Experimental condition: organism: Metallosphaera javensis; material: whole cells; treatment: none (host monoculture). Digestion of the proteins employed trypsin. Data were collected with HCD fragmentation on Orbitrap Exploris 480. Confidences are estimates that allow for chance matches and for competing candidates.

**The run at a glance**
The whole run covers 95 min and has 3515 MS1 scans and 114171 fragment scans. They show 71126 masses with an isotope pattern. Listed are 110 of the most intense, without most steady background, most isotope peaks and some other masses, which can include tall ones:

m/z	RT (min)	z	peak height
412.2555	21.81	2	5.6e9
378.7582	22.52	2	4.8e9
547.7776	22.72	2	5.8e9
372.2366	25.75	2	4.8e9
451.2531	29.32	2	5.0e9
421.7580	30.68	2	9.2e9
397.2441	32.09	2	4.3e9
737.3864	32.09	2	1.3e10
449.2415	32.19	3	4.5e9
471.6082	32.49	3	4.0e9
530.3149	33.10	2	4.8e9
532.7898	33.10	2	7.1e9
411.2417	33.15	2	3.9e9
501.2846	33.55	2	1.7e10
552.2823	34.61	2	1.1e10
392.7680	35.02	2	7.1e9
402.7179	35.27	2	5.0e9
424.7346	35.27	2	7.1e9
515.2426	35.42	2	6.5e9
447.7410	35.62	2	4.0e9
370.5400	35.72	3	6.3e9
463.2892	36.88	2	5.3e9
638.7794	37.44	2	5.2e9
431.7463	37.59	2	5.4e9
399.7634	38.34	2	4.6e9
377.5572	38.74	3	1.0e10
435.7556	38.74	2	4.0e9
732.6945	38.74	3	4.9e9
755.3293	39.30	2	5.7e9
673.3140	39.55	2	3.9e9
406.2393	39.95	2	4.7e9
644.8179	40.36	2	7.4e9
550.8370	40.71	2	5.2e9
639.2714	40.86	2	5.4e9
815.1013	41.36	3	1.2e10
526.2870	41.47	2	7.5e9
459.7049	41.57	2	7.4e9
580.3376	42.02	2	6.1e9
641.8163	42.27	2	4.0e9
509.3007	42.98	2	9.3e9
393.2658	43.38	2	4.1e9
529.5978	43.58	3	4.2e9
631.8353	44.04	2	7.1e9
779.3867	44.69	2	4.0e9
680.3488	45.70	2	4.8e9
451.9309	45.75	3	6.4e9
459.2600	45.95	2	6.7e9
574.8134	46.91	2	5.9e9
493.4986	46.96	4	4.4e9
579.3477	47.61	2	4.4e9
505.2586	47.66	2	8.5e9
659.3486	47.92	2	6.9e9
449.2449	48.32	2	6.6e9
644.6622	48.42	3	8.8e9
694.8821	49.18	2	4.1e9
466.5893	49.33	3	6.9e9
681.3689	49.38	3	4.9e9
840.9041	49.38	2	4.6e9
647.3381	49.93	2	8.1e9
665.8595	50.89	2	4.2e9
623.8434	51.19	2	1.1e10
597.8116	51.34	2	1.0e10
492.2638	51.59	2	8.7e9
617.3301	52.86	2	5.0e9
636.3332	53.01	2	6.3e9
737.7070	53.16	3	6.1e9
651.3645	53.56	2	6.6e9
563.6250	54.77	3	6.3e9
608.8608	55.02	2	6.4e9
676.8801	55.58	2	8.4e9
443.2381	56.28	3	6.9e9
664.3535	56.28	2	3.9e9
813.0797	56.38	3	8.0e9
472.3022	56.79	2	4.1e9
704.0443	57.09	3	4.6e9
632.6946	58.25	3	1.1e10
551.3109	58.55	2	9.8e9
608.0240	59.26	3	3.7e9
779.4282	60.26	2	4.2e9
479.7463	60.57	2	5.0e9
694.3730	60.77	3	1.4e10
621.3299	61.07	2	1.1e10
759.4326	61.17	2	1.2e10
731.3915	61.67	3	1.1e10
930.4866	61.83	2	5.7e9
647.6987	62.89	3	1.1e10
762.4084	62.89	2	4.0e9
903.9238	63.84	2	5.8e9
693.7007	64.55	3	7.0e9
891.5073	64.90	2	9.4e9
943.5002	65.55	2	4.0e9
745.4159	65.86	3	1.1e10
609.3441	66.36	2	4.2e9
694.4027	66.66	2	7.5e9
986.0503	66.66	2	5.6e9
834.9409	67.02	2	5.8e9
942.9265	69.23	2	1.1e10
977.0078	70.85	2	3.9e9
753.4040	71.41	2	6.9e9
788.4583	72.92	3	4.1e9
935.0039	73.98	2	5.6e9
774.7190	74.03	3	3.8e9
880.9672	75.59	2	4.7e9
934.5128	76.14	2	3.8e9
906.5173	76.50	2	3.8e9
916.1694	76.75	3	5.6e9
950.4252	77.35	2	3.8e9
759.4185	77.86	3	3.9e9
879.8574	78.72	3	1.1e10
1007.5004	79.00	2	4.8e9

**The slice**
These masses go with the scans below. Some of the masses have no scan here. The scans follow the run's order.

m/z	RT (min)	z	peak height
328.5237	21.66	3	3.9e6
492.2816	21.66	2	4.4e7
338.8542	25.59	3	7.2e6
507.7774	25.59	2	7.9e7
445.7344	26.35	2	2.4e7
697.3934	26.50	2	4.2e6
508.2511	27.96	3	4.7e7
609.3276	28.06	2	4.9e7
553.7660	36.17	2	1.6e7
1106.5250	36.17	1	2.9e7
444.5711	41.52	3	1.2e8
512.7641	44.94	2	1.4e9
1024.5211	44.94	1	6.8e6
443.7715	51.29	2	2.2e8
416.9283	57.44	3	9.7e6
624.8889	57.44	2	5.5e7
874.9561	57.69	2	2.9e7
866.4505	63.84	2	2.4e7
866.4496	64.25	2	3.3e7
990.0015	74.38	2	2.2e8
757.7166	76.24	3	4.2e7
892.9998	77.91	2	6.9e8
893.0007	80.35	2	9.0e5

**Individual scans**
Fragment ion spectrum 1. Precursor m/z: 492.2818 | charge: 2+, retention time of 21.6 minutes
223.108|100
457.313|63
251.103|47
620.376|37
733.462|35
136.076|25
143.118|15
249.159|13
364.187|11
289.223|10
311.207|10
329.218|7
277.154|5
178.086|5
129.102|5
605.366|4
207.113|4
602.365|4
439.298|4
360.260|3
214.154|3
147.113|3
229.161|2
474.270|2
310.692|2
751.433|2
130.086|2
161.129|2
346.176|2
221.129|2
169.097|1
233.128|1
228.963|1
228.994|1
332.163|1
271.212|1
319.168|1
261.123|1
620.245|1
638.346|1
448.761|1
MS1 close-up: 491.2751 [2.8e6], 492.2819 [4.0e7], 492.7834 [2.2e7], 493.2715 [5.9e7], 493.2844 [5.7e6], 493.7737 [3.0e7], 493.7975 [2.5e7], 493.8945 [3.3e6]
Best hit: SYLYPAK[+14.0157]K (prob. 0.90)
Annotation: 129.102: y1-H2O, 130.086: y1-NH3, 136.076: immonium Y, 147.113: y1, 169.097: PA internal, 214.154: AK[+14.0157] internal, 223.108: a2, 229.161: y4(2+), 233.128: YP-CO internal, 249.159: YL-CO internal, 251.103: b2, 261.123: YP internal, 271.212: y2-H2O, 277.154: YL internal, 289.223: y2, 310.692: y5(2+), 311.207: PAK[+14.0157] internal, 332.163: YPA internal, 346.176: b3-H2O, 360.260: y3, 364.187: b3, 448.761: y7(2+), 457.313: y4, 474.270: YPAK[+14.0157] internal, 620.376: y5, 733.462: y6

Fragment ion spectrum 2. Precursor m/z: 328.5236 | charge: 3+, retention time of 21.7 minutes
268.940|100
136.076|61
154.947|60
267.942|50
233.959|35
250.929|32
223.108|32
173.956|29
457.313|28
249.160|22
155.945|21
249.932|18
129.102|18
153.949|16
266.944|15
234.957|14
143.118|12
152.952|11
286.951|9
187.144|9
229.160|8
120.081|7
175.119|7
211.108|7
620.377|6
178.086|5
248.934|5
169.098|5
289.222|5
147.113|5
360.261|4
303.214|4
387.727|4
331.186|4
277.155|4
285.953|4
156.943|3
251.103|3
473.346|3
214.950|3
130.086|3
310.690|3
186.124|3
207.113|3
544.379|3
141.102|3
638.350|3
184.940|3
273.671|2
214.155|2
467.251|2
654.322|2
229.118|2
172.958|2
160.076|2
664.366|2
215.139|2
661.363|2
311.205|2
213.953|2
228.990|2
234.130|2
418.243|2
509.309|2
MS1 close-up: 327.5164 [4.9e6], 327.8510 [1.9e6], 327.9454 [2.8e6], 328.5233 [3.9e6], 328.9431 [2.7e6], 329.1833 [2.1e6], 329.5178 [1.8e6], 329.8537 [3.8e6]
Same neutral mass as scan 1, at another charge and at about the same time. Recurring here: scan 1's b2, y1, y2, y3, y4, y4(2+), y5 and y5(2+).
Best hit: SYLYPAK[+14.0157]K (prob. 0.75)
Annotation: 129.102: y1-H2O, 130.086: y1-NH3, 136.076: immonium Y, 147.113: y1, 223.108: a2, 229.160: y4(2+), 251.103: b2, 289.222: y2, 310.690: y5(2+), 311.205: PAK[+14.0157] internal, 360.261: y3, 457.313: y4, 620.377: y5

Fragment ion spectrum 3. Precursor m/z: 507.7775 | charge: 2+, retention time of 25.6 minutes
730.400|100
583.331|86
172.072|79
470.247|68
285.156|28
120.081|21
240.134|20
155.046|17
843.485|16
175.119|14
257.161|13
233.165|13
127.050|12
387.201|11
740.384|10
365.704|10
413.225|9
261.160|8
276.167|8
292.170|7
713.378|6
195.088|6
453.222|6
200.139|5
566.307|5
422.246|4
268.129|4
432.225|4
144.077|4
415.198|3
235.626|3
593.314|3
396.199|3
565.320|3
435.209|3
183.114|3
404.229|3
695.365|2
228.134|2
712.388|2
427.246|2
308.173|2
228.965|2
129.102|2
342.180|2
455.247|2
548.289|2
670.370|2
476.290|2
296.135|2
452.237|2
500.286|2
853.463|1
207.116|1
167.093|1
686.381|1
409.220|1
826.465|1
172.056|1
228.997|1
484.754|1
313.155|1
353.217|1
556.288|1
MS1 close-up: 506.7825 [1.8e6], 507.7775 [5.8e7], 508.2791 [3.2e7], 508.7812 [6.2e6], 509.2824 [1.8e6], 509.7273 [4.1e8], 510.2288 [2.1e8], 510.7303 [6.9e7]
Best hit: GNIFLGHTR (prob. 0.99)
Annotation: 120.081: immonium F, 144.077: a2, 155.046: b2-NH3, 167.093: GH-CO internal, 172.072: b2, 175.119: y1, 195.088: GH internal, 200.139: NI-CO internal, 228.134: NI internal, 233.165: IF-CO internal, 235.626: y4(2+), 257.161: a3, 261.160: IF internal, 268.129: b3-NH3, 276.167: y2, 285.156: b3, 292.170: y5(2+), 296.135: GHT internal, 308.173: LGH internal, 365.704: y6(2+), 396.199: y3-NH3, 404.229: a4, 409.220: LGHT internal, 413.225: y3, 415.198: b4-NH3, 422.246: y7(2+), 432.225: b4, 452.237: y4-H2O, 453.222: y4-NH3, 470.247: y4, 565.320: y5-H2O, 566.307: y5-NH3, 583.331: y5, 712.388: y6-H2O, 713.378: y6-NH3, 730.400: y6, 826.465: y7-NH3, 843.485: y7

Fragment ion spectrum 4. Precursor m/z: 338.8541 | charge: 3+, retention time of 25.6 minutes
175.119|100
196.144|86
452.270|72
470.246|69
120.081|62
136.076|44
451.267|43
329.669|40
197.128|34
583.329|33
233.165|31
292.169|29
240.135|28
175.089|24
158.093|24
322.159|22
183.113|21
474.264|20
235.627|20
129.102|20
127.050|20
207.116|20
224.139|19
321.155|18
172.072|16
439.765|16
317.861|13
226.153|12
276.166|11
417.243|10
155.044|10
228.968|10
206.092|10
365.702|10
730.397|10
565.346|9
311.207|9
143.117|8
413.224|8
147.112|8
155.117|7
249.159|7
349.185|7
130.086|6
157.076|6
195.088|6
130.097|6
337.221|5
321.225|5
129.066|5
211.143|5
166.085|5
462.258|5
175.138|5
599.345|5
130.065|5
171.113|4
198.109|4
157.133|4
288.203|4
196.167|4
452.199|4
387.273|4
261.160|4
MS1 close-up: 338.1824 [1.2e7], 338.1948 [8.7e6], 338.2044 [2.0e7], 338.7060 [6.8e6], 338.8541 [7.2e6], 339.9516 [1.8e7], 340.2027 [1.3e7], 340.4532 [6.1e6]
The same neutral mass as scan 3, at another charge and at about the same time. The peaks in common include that scan's y2, y3, y4, y4(2+), y5, y5(2+), y6 and y6(2+).
Best hit: GNIFLGHTR (prob. 0.99)
Annotation: 120.081: immonium F, 155.044: b2-NH3, 158.093: y1-NH3, 172.072: b2, 175.119: y1, 198.109: y3-H2O(2+), 207.116: y3(2+), 235.627: y4(2+), 276.166: y2, 292.169: y5(2+), 365.702: y6(2+), 413.224: y3, 470.246: y4, 583.329: y5, 730.397: y6

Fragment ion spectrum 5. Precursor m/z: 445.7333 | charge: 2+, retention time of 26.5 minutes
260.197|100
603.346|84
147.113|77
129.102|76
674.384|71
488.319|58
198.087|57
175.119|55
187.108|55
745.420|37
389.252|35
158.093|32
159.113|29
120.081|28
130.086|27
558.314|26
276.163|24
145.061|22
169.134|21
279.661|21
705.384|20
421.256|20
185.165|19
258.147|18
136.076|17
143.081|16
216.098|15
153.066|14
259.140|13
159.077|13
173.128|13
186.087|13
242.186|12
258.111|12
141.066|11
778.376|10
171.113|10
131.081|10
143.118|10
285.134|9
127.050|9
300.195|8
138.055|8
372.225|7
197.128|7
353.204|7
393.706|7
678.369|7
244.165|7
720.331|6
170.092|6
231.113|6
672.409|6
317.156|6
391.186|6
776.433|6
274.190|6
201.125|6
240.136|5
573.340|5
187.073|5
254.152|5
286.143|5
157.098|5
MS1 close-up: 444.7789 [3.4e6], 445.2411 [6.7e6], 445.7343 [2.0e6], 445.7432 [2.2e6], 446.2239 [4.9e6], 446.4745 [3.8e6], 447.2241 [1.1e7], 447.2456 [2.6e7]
Best hit: no peptide assigned
A peptide near this m/z would explain some peaks: GSAADVLTR/2 at m/z 445.24, with 145.061: b2, 175.119: y1, 216.098: b3, 389.252: y3, 488.319: y4, 603.346: y5, 674.384: y6, 745.420: y7

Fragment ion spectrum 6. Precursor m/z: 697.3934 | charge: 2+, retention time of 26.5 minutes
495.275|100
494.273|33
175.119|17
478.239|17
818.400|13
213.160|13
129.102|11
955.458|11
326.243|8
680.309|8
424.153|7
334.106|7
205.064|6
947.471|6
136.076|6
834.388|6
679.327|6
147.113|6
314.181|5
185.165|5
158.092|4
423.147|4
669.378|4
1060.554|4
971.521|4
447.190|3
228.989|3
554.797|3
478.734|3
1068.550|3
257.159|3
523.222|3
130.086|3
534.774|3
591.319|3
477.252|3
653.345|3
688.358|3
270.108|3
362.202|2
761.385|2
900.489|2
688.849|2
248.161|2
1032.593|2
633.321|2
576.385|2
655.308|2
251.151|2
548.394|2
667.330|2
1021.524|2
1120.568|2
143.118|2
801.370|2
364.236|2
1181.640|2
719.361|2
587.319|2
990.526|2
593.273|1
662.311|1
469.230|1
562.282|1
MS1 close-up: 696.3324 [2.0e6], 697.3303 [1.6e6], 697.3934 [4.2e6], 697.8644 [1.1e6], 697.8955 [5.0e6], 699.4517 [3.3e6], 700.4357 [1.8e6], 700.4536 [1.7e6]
Best hit: VLLLHGGAAAENTK (prob. 0.99)
Annotation: 129.102: y1-H2O, 130.086: y1-NH3, 147.113: y1, 185.165: a2, 213.160: b2, 248.161: y2, 326.243: b3, 362.202: y3, 364.236: LLH internal, 469.230: y10-H2O(2+), 478.239: y10(2+), 534.774: y11(2+), 548.394: a5, 562.282: y5, 576.385: b5, 591.319: y12(2+), 633.321: y6, 761.385: y8, 801.370: y9-NH3, 818.400: y9, 955.458: y10, 1032.593: b11, 1068.550: y11, 1181.640: y12

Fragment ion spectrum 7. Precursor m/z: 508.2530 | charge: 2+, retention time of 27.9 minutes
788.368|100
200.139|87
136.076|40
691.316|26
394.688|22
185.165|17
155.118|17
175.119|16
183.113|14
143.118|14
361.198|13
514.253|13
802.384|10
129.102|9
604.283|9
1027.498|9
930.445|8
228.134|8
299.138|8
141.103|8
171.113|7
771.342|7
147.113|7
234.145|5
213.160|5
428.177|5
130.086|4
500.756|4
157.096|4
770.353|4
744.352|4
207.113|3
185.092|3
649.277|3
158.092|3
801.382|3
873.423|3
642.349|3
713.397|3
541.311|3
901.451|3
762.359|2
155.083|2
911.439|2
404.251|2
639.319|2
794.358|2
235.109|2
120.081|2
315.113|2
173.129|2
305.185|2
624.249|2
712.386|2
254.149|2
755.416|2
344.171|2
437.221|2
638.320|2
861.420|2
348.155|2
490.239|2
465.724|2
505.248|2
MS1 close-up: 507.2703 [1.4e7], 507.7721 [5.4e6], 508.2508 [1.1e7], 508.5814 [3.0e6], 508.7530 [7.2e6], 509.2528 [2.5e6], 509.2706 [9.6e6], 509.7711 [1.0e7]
Best hit: NIPSNEWR (prob. 0.99)
Annotation: 157.096: PS-CO internal, 158.092: y1-NH3, 175.119: y1, 185.092: PS internal, 200.139: a2, 228.134: b2, 344.171: y2-NH3, 361.198: y2, 394.688: y6(2+), 428.177: PSNE internal, 490.239: y3, 604.283: y4, 691.316: y5, 770.353: y6-H2O, 771.342: y6-NH3, 788.368: y6, 901.451: y7
Further peaks fit a co-eluting peptide: VAYYPGC[+57.0215]ATHGLSK/3 at m/z 508.58, with 147.113: y1, 171.113: b2, 234.145: y2, 404.251: y4, 541.311: y5, 713.397: y7, 873.423: y8, 930.445: y9, 1027.498: y10

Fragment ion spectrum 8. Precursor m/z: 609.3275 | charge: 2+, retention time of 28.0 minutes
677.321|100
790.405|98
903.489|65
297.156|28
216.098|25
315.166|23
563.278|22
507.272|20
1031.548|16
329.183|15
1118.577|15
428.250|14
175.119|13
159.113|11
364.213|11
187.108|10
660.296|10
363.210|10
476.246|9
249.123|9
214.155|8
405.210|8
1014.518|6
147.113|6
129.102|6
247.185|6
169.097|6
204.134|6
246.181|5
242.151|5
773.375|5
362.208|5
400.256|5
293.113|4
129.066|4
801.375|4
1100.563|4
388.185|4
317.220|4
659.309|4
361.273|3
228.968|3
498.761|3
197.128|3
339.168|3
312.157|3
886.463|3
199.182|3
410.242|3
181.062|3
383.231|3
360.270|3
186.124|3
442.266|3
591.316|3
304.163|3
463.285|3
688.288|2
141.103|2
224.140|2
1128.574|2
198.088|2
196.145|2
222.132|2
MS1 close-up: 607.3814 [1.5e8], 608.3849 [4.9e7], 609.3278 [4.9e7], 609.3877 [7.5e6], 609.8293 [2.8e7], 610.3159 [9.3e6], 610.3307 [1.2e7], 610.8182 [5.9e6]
Best hit: VSQLINSATER (prob. 0.99)
Annotation: 159.113: a2, 169.097: b2-H2O, 175.119: y1, 187.108: b2, 198.088: SQ-H2O internal, 214.155: QL-CO internal, 216.098: SQ internal, 242.151: QL internal, 297.156: b3-H2O, 304.163: y2, 315.166: b3, 329.183: SQL internal, 339.168: y6(2+), 388.185: y3-NH3, 400.256: a4, 405.210: y3, 410.242: b4-H2O, 428.250: b4, 442.266: SQLI internal, 476.246: y4, 507.272: y9-H2O(2+), 563.278: y5, 659.309: y6-H2O, 660.296: y6-NH3, 677.321: y6, 773.375: y7-NH3, 790.405: y7, 886.463: y8-NH3, 903.489: y8, 1014.518: y9-NH3, 1031.548: y9, 1100.563: y10-H2O, 1118.577: y10

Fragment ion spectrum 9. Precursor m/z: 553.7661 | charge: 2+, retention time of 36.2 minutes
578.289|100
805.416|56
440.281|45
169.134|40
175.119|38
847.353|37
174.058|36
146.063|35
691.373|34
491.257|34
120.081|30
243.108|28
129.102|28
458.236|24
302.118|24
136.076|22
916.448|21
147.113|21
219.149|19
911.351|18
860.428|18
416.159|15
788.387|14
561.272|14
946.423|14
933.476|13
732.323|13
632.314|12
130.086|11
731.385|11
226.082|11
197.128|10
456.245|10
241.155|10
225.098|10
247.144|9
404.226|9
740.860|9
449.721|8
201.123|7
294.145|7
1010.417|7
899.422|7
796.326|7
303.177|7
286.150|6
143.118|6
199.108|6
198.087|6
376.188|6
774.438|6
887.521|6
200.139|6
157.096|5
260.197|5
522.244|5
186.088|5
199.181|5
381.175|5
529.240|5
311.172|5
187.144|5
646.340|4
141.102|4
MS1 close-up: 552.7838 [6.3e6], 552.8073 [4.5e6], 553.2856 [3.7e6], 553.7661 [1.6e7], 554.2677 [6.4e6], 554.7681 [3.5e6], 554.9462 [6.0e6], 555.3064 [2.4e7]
Best hit: [+42.0106]-MQNLSSTQR (prob. 0.99)
Annotation: 146.063: a1, 174.058: b1, 175.119: y1, 201.123: LS internal, 243.108: QN internal, 286.150: y2-NH3, 302.118: b2, 303.177: y2, 404.226: y3, 416.159: b3, 458.236: y8-H2O(2+), 491.257: y4, 529.240: b4, 578.289: y5, 691.373: y6, 788.387: y7-NH3, 805.416: y7, 916.448: y8-NH3, 933.476: y8

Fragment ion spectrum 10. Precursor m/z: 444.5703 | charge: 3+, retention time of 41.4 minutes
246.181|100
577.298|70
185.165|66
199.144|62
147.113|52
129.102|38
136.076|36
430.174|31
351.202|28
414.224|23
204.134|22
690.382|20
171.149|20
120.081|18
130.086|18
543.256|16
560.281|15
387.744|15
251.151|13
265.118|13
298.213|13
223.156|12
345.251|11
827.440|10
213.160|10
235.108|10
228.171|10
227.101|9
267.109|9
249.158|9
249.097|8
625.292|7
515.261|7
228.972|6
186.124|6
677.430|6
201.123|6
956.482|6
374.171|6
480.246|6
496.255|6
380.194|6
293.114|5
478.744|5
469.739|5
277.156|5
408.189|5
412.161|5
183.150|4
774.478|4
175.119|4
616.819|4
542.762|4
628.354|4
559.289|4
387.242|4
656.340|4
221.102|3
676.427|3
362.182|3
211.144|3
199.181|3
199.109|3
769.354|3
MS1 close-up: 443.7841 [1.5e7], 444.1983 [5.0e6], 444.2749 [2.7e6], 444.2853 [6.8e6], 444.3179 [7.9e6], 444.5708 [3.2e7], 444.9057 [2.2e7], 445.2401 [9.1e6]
Best hit: VIYEHLPEFGK (prob. 0.99)
Annotation: 120.081: immonium F, 129.102: y1-H2O, 130.086: y1-NH3, 136.076: immonium Y, 147.113: y1, 183.150: LP-CO internal, 185.165: a2, 186.124: y2-H2O, 199.109: PE-CO internal, 204.134: y2, 211.144: LP internal, 213.160: b2, 223.156: HL-CO internal, 227.101: PE internal, 249.097: EH-H2O internal, 249.158: IY-CO internal, 251.151: HL internal, 265.118: YE-CO internal, 267.109: EH internal, 277.156: IY internal, 293.114: YE internal, 351.202: y3, 362.182: EHL-H2O internal, 374.171: PEF internal, 380.194: EHL internal, 412.161: YEH-H2O internal, 414.224: y7(2+), 430.174: YEH internal, 469.739: y8-H2O(2+), 478.744: y8(2+), 480.246: y4, 543.256: IYEH internal, 559.289: y5-H2O, 560.281: y9(2+), 577.298: y5, 616.819: y10(2+), 690.382: y6, 827.440: y7, 956.482: y8

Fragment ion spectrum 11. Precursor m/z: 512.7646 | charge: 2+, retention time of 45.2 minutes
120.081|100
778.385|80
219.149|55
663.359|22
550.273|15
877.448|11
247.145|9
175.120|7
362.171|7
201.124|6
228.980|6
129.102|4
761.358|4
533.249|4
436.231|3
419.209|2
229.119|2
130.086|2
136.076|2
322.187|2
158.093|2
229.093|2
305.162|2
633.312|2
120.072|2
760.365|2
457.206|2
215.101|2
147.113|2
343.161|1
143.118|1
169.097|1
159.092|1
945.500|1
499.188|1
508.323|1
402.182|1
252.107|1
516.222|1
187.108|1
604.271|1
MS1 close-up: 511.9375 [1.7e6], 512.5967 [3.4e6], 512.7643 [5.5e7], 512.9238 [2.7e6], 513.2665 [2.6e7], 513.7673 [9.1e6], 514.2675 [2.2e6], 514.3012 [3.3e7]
Best hit: FVDINNFR (prob. 0.99)
Annotation: 120.081: immonium F, 158.093: y1-NH3, 175.120: y1, 187.108: VD-CO internal, 201.124: DI-CO internal, 215.101: VD internal, 219.149: a2, 229.093: NN internal, 229.119: DI internal, 247.145: b2, 305.162: y2-NH3, 322.187: y2, 343.161: DIN internal, 362.171: b3, 436.231: y3, 457.206: DINN internal, 533.249: y4-NH3, 550.273: y4, 663.359: y5, 761.358: y6-NH3, 778.385: y6, 877.448: y7

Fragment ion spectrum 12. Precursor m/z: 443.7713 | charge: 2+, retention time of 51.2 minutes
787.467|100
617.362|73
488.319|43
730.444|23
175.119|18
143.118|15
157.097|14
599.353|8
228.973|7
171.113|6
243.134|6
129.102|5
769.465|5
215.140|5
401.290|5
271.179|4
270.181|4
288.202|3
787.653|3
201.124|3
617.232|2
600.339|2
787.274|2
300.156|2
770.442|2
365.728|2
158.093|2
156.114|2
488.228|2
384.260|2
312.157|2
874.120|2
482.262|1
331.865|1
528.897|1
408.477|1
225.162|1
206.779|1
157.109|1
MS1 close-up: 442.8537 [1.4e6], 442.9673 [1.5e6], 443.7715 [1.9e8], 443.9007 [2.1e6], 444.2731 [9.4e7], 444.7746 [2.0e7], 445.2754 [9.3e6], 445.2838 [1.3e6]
Best hit: VGIESLLR (prob. 0.99)
Annotation: 129.102: a2, 143.118: GI-CO internal, 157.097: b2, 157.109: y1-H2O, 158.093: y1-NH3, 171.113: GI internal, 175.119: y1, 201.124: SL internal, 215.140: IE-CO internal, 243.134: IE internal, 270.181: b3, 271.179: y2-NH3, 288.202: y2, 300.156: GIE internal, 365.728: y6(2+), 384.260: y3-NH3, 401.290: y3, 488.319: y4, 599.353: y5-H2O, 600.339: y5-NH3, 617.362: y5, 730.444: y6, 770.442: y7-NH3, 787.467: y7

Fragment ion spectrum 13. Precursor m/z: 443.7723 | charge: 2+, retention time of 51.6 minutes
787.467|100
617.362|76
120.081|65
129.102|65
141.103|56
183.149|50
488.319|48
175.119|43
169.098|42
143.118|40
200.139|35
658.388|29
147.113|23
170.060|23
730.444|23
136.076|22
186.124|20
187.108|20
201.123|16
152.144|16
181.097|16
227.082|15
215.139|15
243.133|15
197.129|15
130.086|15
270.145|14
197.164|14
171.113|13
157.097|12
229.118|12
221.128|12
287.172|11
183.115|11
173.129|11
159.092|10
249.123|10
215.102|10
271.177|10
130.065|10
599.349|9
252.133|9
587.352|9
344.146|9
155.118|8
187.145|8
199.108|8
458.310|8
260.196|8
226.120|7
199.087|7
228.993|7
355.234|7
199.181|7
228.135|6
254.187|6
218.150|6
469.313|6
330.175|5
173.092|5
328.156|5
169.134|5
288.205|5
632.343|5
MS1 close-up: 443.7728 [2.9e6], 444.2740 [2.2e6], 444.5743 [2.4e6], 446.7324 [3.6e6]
The same precursor as scan 12 and at about the same time. Shared peaks include scan 12's b2, y1, y2, y4, y5, y6 and y7.
Best hit: VGIESLLR (prob. 0.99)
Annotation: 129.102: a2, 157.097: b2, 175.119: y1, 271.177: y2-NH3, 288.205: y2, 488.319: y4, 617.362: y5, 730.444: y6, 787.467: y7

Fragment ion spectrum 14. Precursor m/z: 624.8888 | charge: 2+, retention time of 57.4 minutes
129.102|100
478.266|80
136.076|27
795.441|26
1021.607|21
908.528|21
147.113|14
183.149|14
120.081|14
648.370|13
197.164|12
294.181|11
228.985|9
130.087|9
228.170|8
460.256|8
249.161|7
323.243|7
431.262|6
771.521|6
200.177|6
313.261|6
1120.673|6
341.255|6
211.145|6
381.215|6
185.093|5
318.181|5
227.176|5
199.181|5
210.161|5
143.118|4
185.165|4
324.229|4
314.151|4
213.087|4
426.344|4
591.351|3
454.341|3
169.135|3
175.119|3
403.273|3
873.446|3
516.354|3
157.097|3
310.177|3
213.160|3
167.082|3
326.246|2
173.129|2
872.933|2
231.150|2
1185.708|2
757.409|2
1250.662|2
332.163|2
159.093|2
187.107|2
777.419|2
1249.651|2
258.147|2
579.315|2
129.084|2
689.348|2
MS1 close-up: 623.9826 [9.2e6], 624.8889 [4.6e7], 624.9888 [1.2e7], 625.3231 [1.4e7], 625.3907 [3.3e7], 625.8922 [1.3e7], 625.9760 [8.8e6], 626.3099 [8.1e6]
Best hit: KVILFGIPSFK (prob. 0.99)
Annotation: 120.081: immonium F, 129.102: y1-H2O, 130.087: y1-NH3, 147.113: y1, 157.097: PS-CO internal, 167.082: PS-H2O internal, 185.093: PS internal, 185.165: VI-CO internal, 199.181: IL-CO internal, 200.177: a2, 210.161: b2-H2O, 211.145: b2-NH3, 213.160: VI internal, 227.176: IL internal, 228.170: b2, 294.181: y2, 313.261: a3, 314.151: PSF-H2O internal, 318.181: LFG internal, 323.243: b3-H2O, 324.229: b3-NH3, 326.246: VIL internal, 332.163: PSF internal, 341.255: b3, 381.215: y3, 426.344: a4, 431.262: ILFG internal, 454.341: b4, 460.256: y4-H2O, 478.266: y4, 591.351: y5, 648.370: y6, 771.521: b7, 777.419: y7-H2O, 795.441: y7, 908.528: y8, 1021.607: y9, 1120.673: y10

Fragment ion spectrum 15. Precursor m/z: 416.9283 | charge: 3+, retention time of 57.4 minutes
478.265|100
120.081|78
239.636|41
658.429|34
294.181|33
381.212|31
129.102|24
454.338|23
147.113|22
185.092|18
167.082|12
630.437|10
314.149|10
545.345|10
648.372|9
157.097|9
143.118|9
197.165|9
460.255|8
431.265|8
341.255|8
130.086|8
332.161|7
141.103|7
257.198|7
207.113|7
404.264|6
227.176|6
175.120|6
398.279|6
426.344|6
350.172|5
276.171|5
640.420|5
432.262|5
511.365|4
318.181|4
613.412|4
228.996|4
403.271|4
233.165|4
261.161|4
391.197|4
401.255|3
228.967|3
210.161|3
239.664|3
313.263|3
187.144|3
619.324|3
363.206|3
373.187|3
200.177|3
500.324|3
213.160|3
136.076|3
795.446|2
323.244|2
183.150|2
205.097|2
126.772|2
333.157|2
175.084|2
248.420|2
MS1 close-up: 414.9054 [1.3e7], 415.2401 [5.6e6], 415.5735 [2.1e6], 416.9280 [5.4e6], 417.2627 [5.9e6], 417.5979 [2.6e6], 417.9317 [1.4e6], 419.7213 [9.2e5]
The same neutral mass as scan 14, in a different charge state and at about the same time. Shared peaks include that scan's b3, b4, y1, y2, y3, y4, y6 and y7.
Best hit: KVILFGIPSFK (prob. 0.99)
Annotation: 120.081: immonium F, 129.102: y1-H2O, 130.086: y1-NH3, 147.113: y1, 157.097: PS-CO internal, 167.082: PS-H2O internal, 185.092: PS internal, 200.177: a2, 205.097: FG internal, 210.161: b2-H2O, 213.160: VI internal, 227.176: IL internal, 233.165: LF-CO internal, 239.636: y4(2+), 261.161: LF internal, 276.171: y2-H2O, 294.181: y2, 313.263: a3, 314.149: PSF-H2O internal, 318.181: LFG internal, 323.244: b3-H2O, 332.161: PSF internal, 341.255: b3, 363.206: y3-H2O, 381.212: y3, 426.344: a4, 431.265: ILFG internal, 454.338: b4, 460.255: y4-H2O, 478.265: y4, 630.437: a6, 640.420: b6-H2O, 648.372: y6, 658.429: b6, 795.446: y7

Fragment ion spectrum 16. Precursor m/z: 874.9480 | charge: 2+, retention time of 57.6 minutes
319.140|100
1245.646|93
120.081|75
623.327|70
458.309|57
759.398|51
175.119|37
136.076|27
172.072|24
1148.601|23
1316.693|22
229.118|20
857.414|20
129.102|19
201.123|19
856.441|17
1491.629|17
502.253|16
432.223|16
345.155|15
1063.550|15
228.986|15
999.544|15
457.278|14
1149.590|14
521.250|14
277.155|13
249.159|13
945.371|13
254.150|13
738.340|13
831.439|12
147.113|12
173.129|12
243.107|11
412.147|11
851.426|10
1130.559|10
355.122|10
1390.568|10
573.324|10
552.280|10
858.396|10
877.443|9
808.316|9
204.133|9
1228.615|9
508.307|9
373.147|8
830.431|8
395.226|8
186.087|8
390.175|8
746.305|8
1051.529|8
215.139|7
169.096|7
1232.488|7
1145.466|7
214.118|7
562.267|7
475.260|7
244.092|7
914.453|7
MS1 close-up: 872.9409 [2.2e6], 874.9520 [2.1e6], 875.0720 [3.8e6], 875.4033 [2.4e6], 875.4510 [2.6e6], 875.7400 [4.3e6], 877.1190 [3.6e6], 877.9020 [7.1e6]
Best hit: VTGGQEISVAIM[+15.9949]LEER selected as M+1 (prob. 0.35)
Annotation: 173.129: a2, 175.119: y1, 201.123: b2, 877.443: y7, 999.544: y9-CH4SO, 1063.550: y9

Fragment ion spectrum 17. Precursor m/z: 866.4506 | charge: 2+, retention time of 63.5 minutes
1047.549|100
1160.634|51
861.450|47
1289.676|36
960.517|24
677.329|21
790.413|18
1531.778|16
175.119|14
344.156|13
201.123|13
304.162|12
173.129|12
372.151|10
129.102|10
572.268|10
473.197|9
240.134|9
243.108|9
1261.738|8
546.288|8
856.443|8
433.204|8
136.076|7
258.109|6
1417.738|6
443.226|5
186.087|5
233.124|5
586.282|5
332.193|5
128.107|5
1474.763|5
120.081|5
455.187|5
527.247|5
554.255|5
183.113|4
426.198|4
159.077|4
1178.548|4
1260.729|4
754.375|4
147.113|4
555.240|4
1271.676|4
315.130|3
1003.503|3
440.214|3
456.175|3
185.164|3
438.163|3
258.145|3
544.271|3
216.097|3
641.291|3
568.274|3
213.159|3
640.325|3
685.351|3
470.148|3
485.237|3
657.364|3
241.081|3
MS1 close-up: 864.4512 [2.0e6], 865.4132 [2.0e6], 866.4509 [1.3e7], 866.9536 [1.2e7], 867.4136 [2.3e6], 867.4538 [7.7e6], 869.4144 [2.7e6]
Best hit: VTGGQEISVAIMLEER (prob. 0.99)
Annotation: 159.077: TG internal, 173.129: a2, 175.119: y1, 183.113: b2-H2O, 186.087: GQ internal, 201.123: b2, 216.097: TGG internal, 240.134: b3-H2O, 243.108: GGQ internal, 258.109: QE internal, 258.145: b3, 304.162: y2, 315.130: GQE internal, 344.156: TGGQ internal, 372.151: GGQE internal, 426.198: b5-NH3, 433.204: y3, 443.226: b5, 544.271: a6, 546.288: y4, 554.255: b6-H2O, 555.240: b6-NH3, 572.268: b6, 677.329: y5, 685.351: b7, 754.375: b8-H2O, 790.413: y6, 861.450: y7, 960.517: y8, 1047.549: y9, 1160.634: y10, 1271.676: y11-H2O, 1289.676: y11, 1417.738: y12, 1474.763: y13, 1531.778: y14

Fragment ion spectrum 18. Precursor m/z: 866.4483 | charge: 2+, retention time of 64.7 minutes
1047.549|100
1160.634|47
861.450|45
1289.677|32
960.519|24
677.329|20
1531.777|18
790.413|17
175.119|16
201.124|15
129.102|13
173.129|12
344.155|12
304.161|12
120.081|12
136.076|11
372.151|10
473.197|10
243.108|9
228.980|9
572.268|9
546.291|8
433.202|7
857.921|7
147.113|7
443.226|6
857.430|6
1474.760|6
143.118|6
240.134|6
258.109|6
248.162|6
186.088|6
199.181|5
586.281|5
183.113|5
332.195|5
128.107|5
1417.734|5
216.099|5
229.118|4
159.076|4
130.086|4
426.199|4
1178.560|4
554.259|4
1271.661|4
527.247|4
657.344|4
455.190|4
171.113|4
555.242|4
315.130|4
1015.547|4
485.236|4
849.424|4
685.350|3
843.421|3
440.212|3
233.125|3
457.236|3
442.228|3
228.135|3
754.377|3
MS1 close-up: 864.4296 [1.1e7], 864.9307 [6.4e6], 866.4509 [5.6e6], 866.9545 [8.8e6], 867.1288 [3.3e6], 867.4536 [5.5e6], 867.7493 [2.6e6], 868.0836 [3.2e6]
Same precursor as scan 17. Recurring here: scan 17's y7, y8, y9, y10, y11, y12, y13 and y14.
Best hit: VTGGQEISVAIMLEER (prob. 0.99)
Annotation: 143.118: VA-CO internal, 159.076: TG internal, 171.113: VA internal, 173.129: a2, 175.119: y1, 183.113: b2-H2O, 186.088: GQ internal, 201.124: b2, 216.099: TGG internal, 240.134: b3-H2O, 243.108: GGQ internal, 258.109: QE internal, 304.161: y2, 315.130: GQE internal, 344.155: TGGQ internal, 372.151: GGQE internal, 426.199: b5-NH3, 433.202: y3, 443.226: b5, 546.291: y4, 554.259: b6-H2O, 555.242: b6-NH3, 572.268: b6, 677.329: y5, 685.350: b7, 754.377: b8-H2O, 790.413: y6, 861.450: y7, 960.519: y8, 1047.549: y9, 1160.634: y10, 1271.661: y11-H2O, 1289.677: y11, 1417.734: y12, 1474.760: y13, 1531.777: y14

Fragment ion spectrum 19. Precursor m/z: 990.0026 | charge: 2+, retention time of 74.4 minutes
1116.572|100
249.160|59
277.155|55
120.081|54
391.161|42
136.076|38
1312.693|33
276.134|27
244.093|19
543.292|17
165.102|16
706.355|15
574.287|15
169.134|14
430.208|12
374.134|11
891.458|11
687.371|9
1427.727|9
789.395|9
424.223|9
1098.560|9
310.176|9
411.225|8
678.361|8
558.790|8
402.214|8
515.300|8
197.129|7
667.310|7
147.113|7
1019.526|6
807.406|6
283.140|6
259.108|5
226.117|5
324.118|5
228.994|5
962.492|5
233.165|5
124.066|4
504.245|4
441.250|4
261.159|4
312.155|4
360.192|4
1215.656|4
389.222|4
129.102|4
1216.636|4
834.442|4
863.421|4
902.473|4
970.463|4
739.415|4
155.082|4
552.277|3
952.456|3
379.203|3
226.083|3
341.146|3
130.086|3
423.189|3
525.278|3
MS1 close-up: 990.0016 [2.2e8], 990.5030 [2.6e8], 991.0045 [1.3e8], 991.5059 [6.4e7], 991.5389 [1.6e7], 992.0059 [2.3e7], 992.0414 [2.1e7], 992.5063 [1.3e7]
Best hit: YLFQDPVPGAGFLYTYK (prob. 0.99)
Annotation: 120.081: immonium F, 129.102: y1-H2O, 130.086: y1-NH3, 136.076: immonium Y, 147.113: y1, 155.082: PG internal, 169.134: PV-CO internal, 197.129: PV internal, 226.117: PGA internal, 233.165: LF-CO internal, 244.093: QD internal, 249.160: a2, 261.159: LF internal, 276.134: FQ internal, 277.155: b2, 283.140: PGAG internal, 310.176: y2, 312.155: DPV internal, 341.146: QDP internal, 389.222: LFQ internal, 391.161: FQD internal, 411.225: y3, 424.223: b3, 430.208: PGAGF internal, 504.245: LFQD internal, 543.292: PGAGFL internal, 552.277: b4, 558.790: y10(2+), 574.287: y4, 667.310: b5, 687.371: y5, 834.442: y6, 863.421: b7, 891.458: y7, 962.492: y8, 1019.526: y9, 1098.560: y10-H2O, 1116.572: y10, 1215.656: y11, 1312.693: y12, 1427.727: y13

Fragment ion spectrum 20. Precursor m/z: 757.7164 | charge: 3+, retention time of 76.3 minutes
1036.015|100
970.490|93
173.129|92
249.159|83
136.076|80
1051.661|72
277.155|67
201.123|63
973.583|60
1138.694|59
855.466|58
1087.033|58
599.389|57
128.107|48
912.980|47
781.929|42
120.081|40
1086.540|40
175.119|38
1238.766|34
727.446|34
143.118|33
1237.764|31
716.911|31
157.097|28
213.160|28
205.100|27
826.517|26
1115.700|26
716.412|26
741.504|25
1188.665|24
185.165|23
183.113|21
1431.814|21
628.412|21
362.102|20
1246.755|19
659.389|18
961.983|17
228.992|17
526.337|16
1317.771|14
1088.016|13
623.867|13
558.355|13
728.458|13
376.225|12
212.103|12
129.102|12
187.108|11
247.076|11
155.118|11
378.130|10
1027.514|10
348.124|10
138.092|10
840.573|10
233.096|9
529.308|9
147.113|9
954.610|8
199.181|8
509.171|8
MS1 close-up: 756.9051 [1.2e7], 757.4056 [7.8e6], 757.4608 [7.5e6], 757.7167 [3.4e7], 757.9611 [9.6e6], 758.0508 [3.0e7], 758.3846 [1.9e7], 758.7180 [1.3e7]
Best hit: VTMDDFMNAMK[+14.0157]FVQPTLLR (prob. 0.90)
Annotation: 120.081: immonium F, 173.129: a2, 175.119: y1, 183.113: b2-H2O, 201.123: b2, 205.100: TM-CO internal, 233.096: TM internal, 247.076: MD internal, 348.124: TMD internal, 362.102: MDD internal, 378.130: DDF internal, 509.171: MDDF internal, 558.355: y9(2+), 599.389: y5, 623.867: y10(2+), 659.389: y11(2+), 716.412: y12(2+), 716.911: y12(2+) 13C, 727.446: y6, 781.929: y13(2+), 826.517: y7, 855.466: y14(2+), 912.980: y15(2+), 961.983: y16-NH3(2+), 970.490: y16(2+), 973.583: y8, 1036.015: y17(2+), 1086.540: y18(2+), 1087.033: y18(2+) 13C, 1115.700: y9, 1317.771: y11, 1431.814: y12

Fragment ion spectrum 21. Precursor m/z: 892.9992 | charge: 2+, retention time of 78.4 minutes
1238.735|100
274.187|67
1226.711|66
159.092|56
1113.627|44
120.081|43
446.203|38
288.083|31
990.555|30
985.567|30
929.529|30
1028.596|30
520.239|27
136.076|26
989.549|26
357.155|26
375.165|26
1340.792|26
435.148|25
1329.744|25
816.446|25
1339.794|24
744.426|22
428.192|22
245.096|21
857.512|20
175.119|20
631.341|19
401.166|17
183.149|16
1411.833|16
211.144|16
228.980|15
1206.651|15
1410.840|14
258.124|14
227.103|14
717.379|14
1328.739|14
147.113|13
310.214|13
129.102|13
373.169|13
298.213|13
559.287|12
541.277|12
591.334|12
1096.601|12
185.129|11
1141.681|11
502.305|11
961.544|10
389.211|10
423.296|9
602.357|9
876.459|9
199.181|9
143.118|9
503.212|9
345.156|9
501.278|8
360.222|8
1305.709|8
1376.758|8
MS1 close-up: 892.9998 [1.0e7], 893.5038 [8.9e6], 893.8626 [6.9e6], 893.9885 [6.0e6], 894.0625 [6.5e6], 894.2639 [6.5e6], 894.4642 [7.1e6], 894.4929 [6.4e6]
Best hit: TSWAILQQLLELDVR (prob. 0.99)
Annotation: 159.092: immonium W, 175.119: y1, 185.129: AI internal, 258.124: WA internal, 274.187: y2, 298.213: AIL internal, 345.156: SWA internal, 357.155: b3-H2O, 375.165: b3, 389.211: y3, 428.192: b4-H2O, 446.203: b4, 541.277: b5-H2O, 559.287: b5, 631.341: y5, 744.426: y6, 857.512: y7, 985.567: y8, 1096.601: y9-NH3, 1113.627: y9, 1226.711: y10, 1339.794: y11, 1340.792: y11 13C, 1410.840: y12, 1411.833: y12 13C

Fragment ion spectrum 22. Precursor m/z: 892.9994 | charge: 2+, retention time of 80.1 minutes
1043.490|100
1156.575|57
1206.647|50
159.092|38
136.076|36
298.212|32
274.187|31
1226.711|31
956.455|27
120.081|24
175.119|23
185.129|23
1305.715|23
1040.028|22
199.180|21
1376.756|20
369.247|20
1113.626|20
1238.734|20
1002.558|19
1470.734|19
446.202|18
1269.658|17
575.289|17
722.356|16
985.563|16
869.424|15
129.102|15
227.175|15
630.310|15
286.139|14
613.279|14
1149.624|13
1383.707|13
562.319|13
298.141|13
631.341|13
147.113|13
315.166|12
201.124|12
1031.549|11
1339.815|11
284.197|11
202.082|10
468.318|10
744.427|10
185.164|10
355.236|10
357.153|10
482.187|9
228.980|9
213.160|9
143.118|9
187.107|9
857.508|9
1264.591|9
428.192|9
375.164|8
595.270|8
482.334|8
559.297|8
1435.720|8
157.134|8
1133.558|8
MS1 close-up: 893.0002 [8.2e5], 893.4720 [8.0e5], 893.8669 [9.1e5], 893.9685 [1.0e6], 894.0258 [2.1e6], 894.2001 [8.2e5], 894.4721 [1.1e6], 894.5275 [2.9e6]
The same precursor as scan 21, but 2 min later. Shared peaks include that scan's y1, y2, y5, y6, y7, y8, y9 and y10.
Best hit: TSWAILQQLLELDVR (prob. 0.99)
Annotation: 159.092: immonium W, 175.119: y1, 274.187: y2, 298.212: AIL internal, 355.236: ILQ internal, 357.153: b3-H2O, 375.164: b3, 428.192: b4-H2O, 446.202: b4, 631.341: y5, 744.427: y6, 857.508: y7, 985.563: y8, 1113.626: y9, 1226.711: y10

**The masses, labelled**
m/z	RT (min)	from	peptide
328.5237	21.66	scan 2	SYLYPAK[+14.0157]K (uncertain)
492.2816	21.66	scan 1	SYLYPAK[+14.0157]K
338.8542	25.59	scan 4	GNIFLGHTR
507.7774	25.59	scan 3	GNIFLGHTR
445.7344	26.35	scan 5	unknown
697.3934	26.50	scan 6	VLLLHGGAAAENTK
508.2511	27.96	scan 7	NIPSNEWR
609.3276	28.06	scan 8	VSQLINSATER
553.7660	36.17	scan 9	[+42.0106]-MQNLSSTQR
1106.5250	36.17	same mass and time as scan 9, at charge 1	[+42.0106]-MQNLSSTQR
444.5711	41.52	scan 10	VIYEHLPEFGK
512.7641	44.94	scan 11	FVDINNFR
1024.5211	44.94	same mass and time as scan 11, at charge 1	FVDINNFR
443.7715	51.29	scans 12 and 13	VGIESLLR
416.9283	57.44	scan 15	KVILFGIPSFK
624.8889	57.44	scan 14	KVILFGIPSFK
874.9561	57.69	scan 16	VTGGQEISVAIM[+15.9949]LEER selected as M+1 (only a guess)
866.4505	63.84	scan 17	VTGGQEISVAIMLEER
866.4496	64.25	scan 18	VTGGQEISVAIMLEER
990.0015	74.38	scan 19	YLFQDPVPGAGFLYTYK
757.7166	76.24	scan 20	VTMDDFMNAMK[+14.0157]FVQPTLLR
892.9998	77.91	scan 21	TSWAILQQLLELDVR
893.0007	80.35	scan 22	TSWAILQQLLELDVR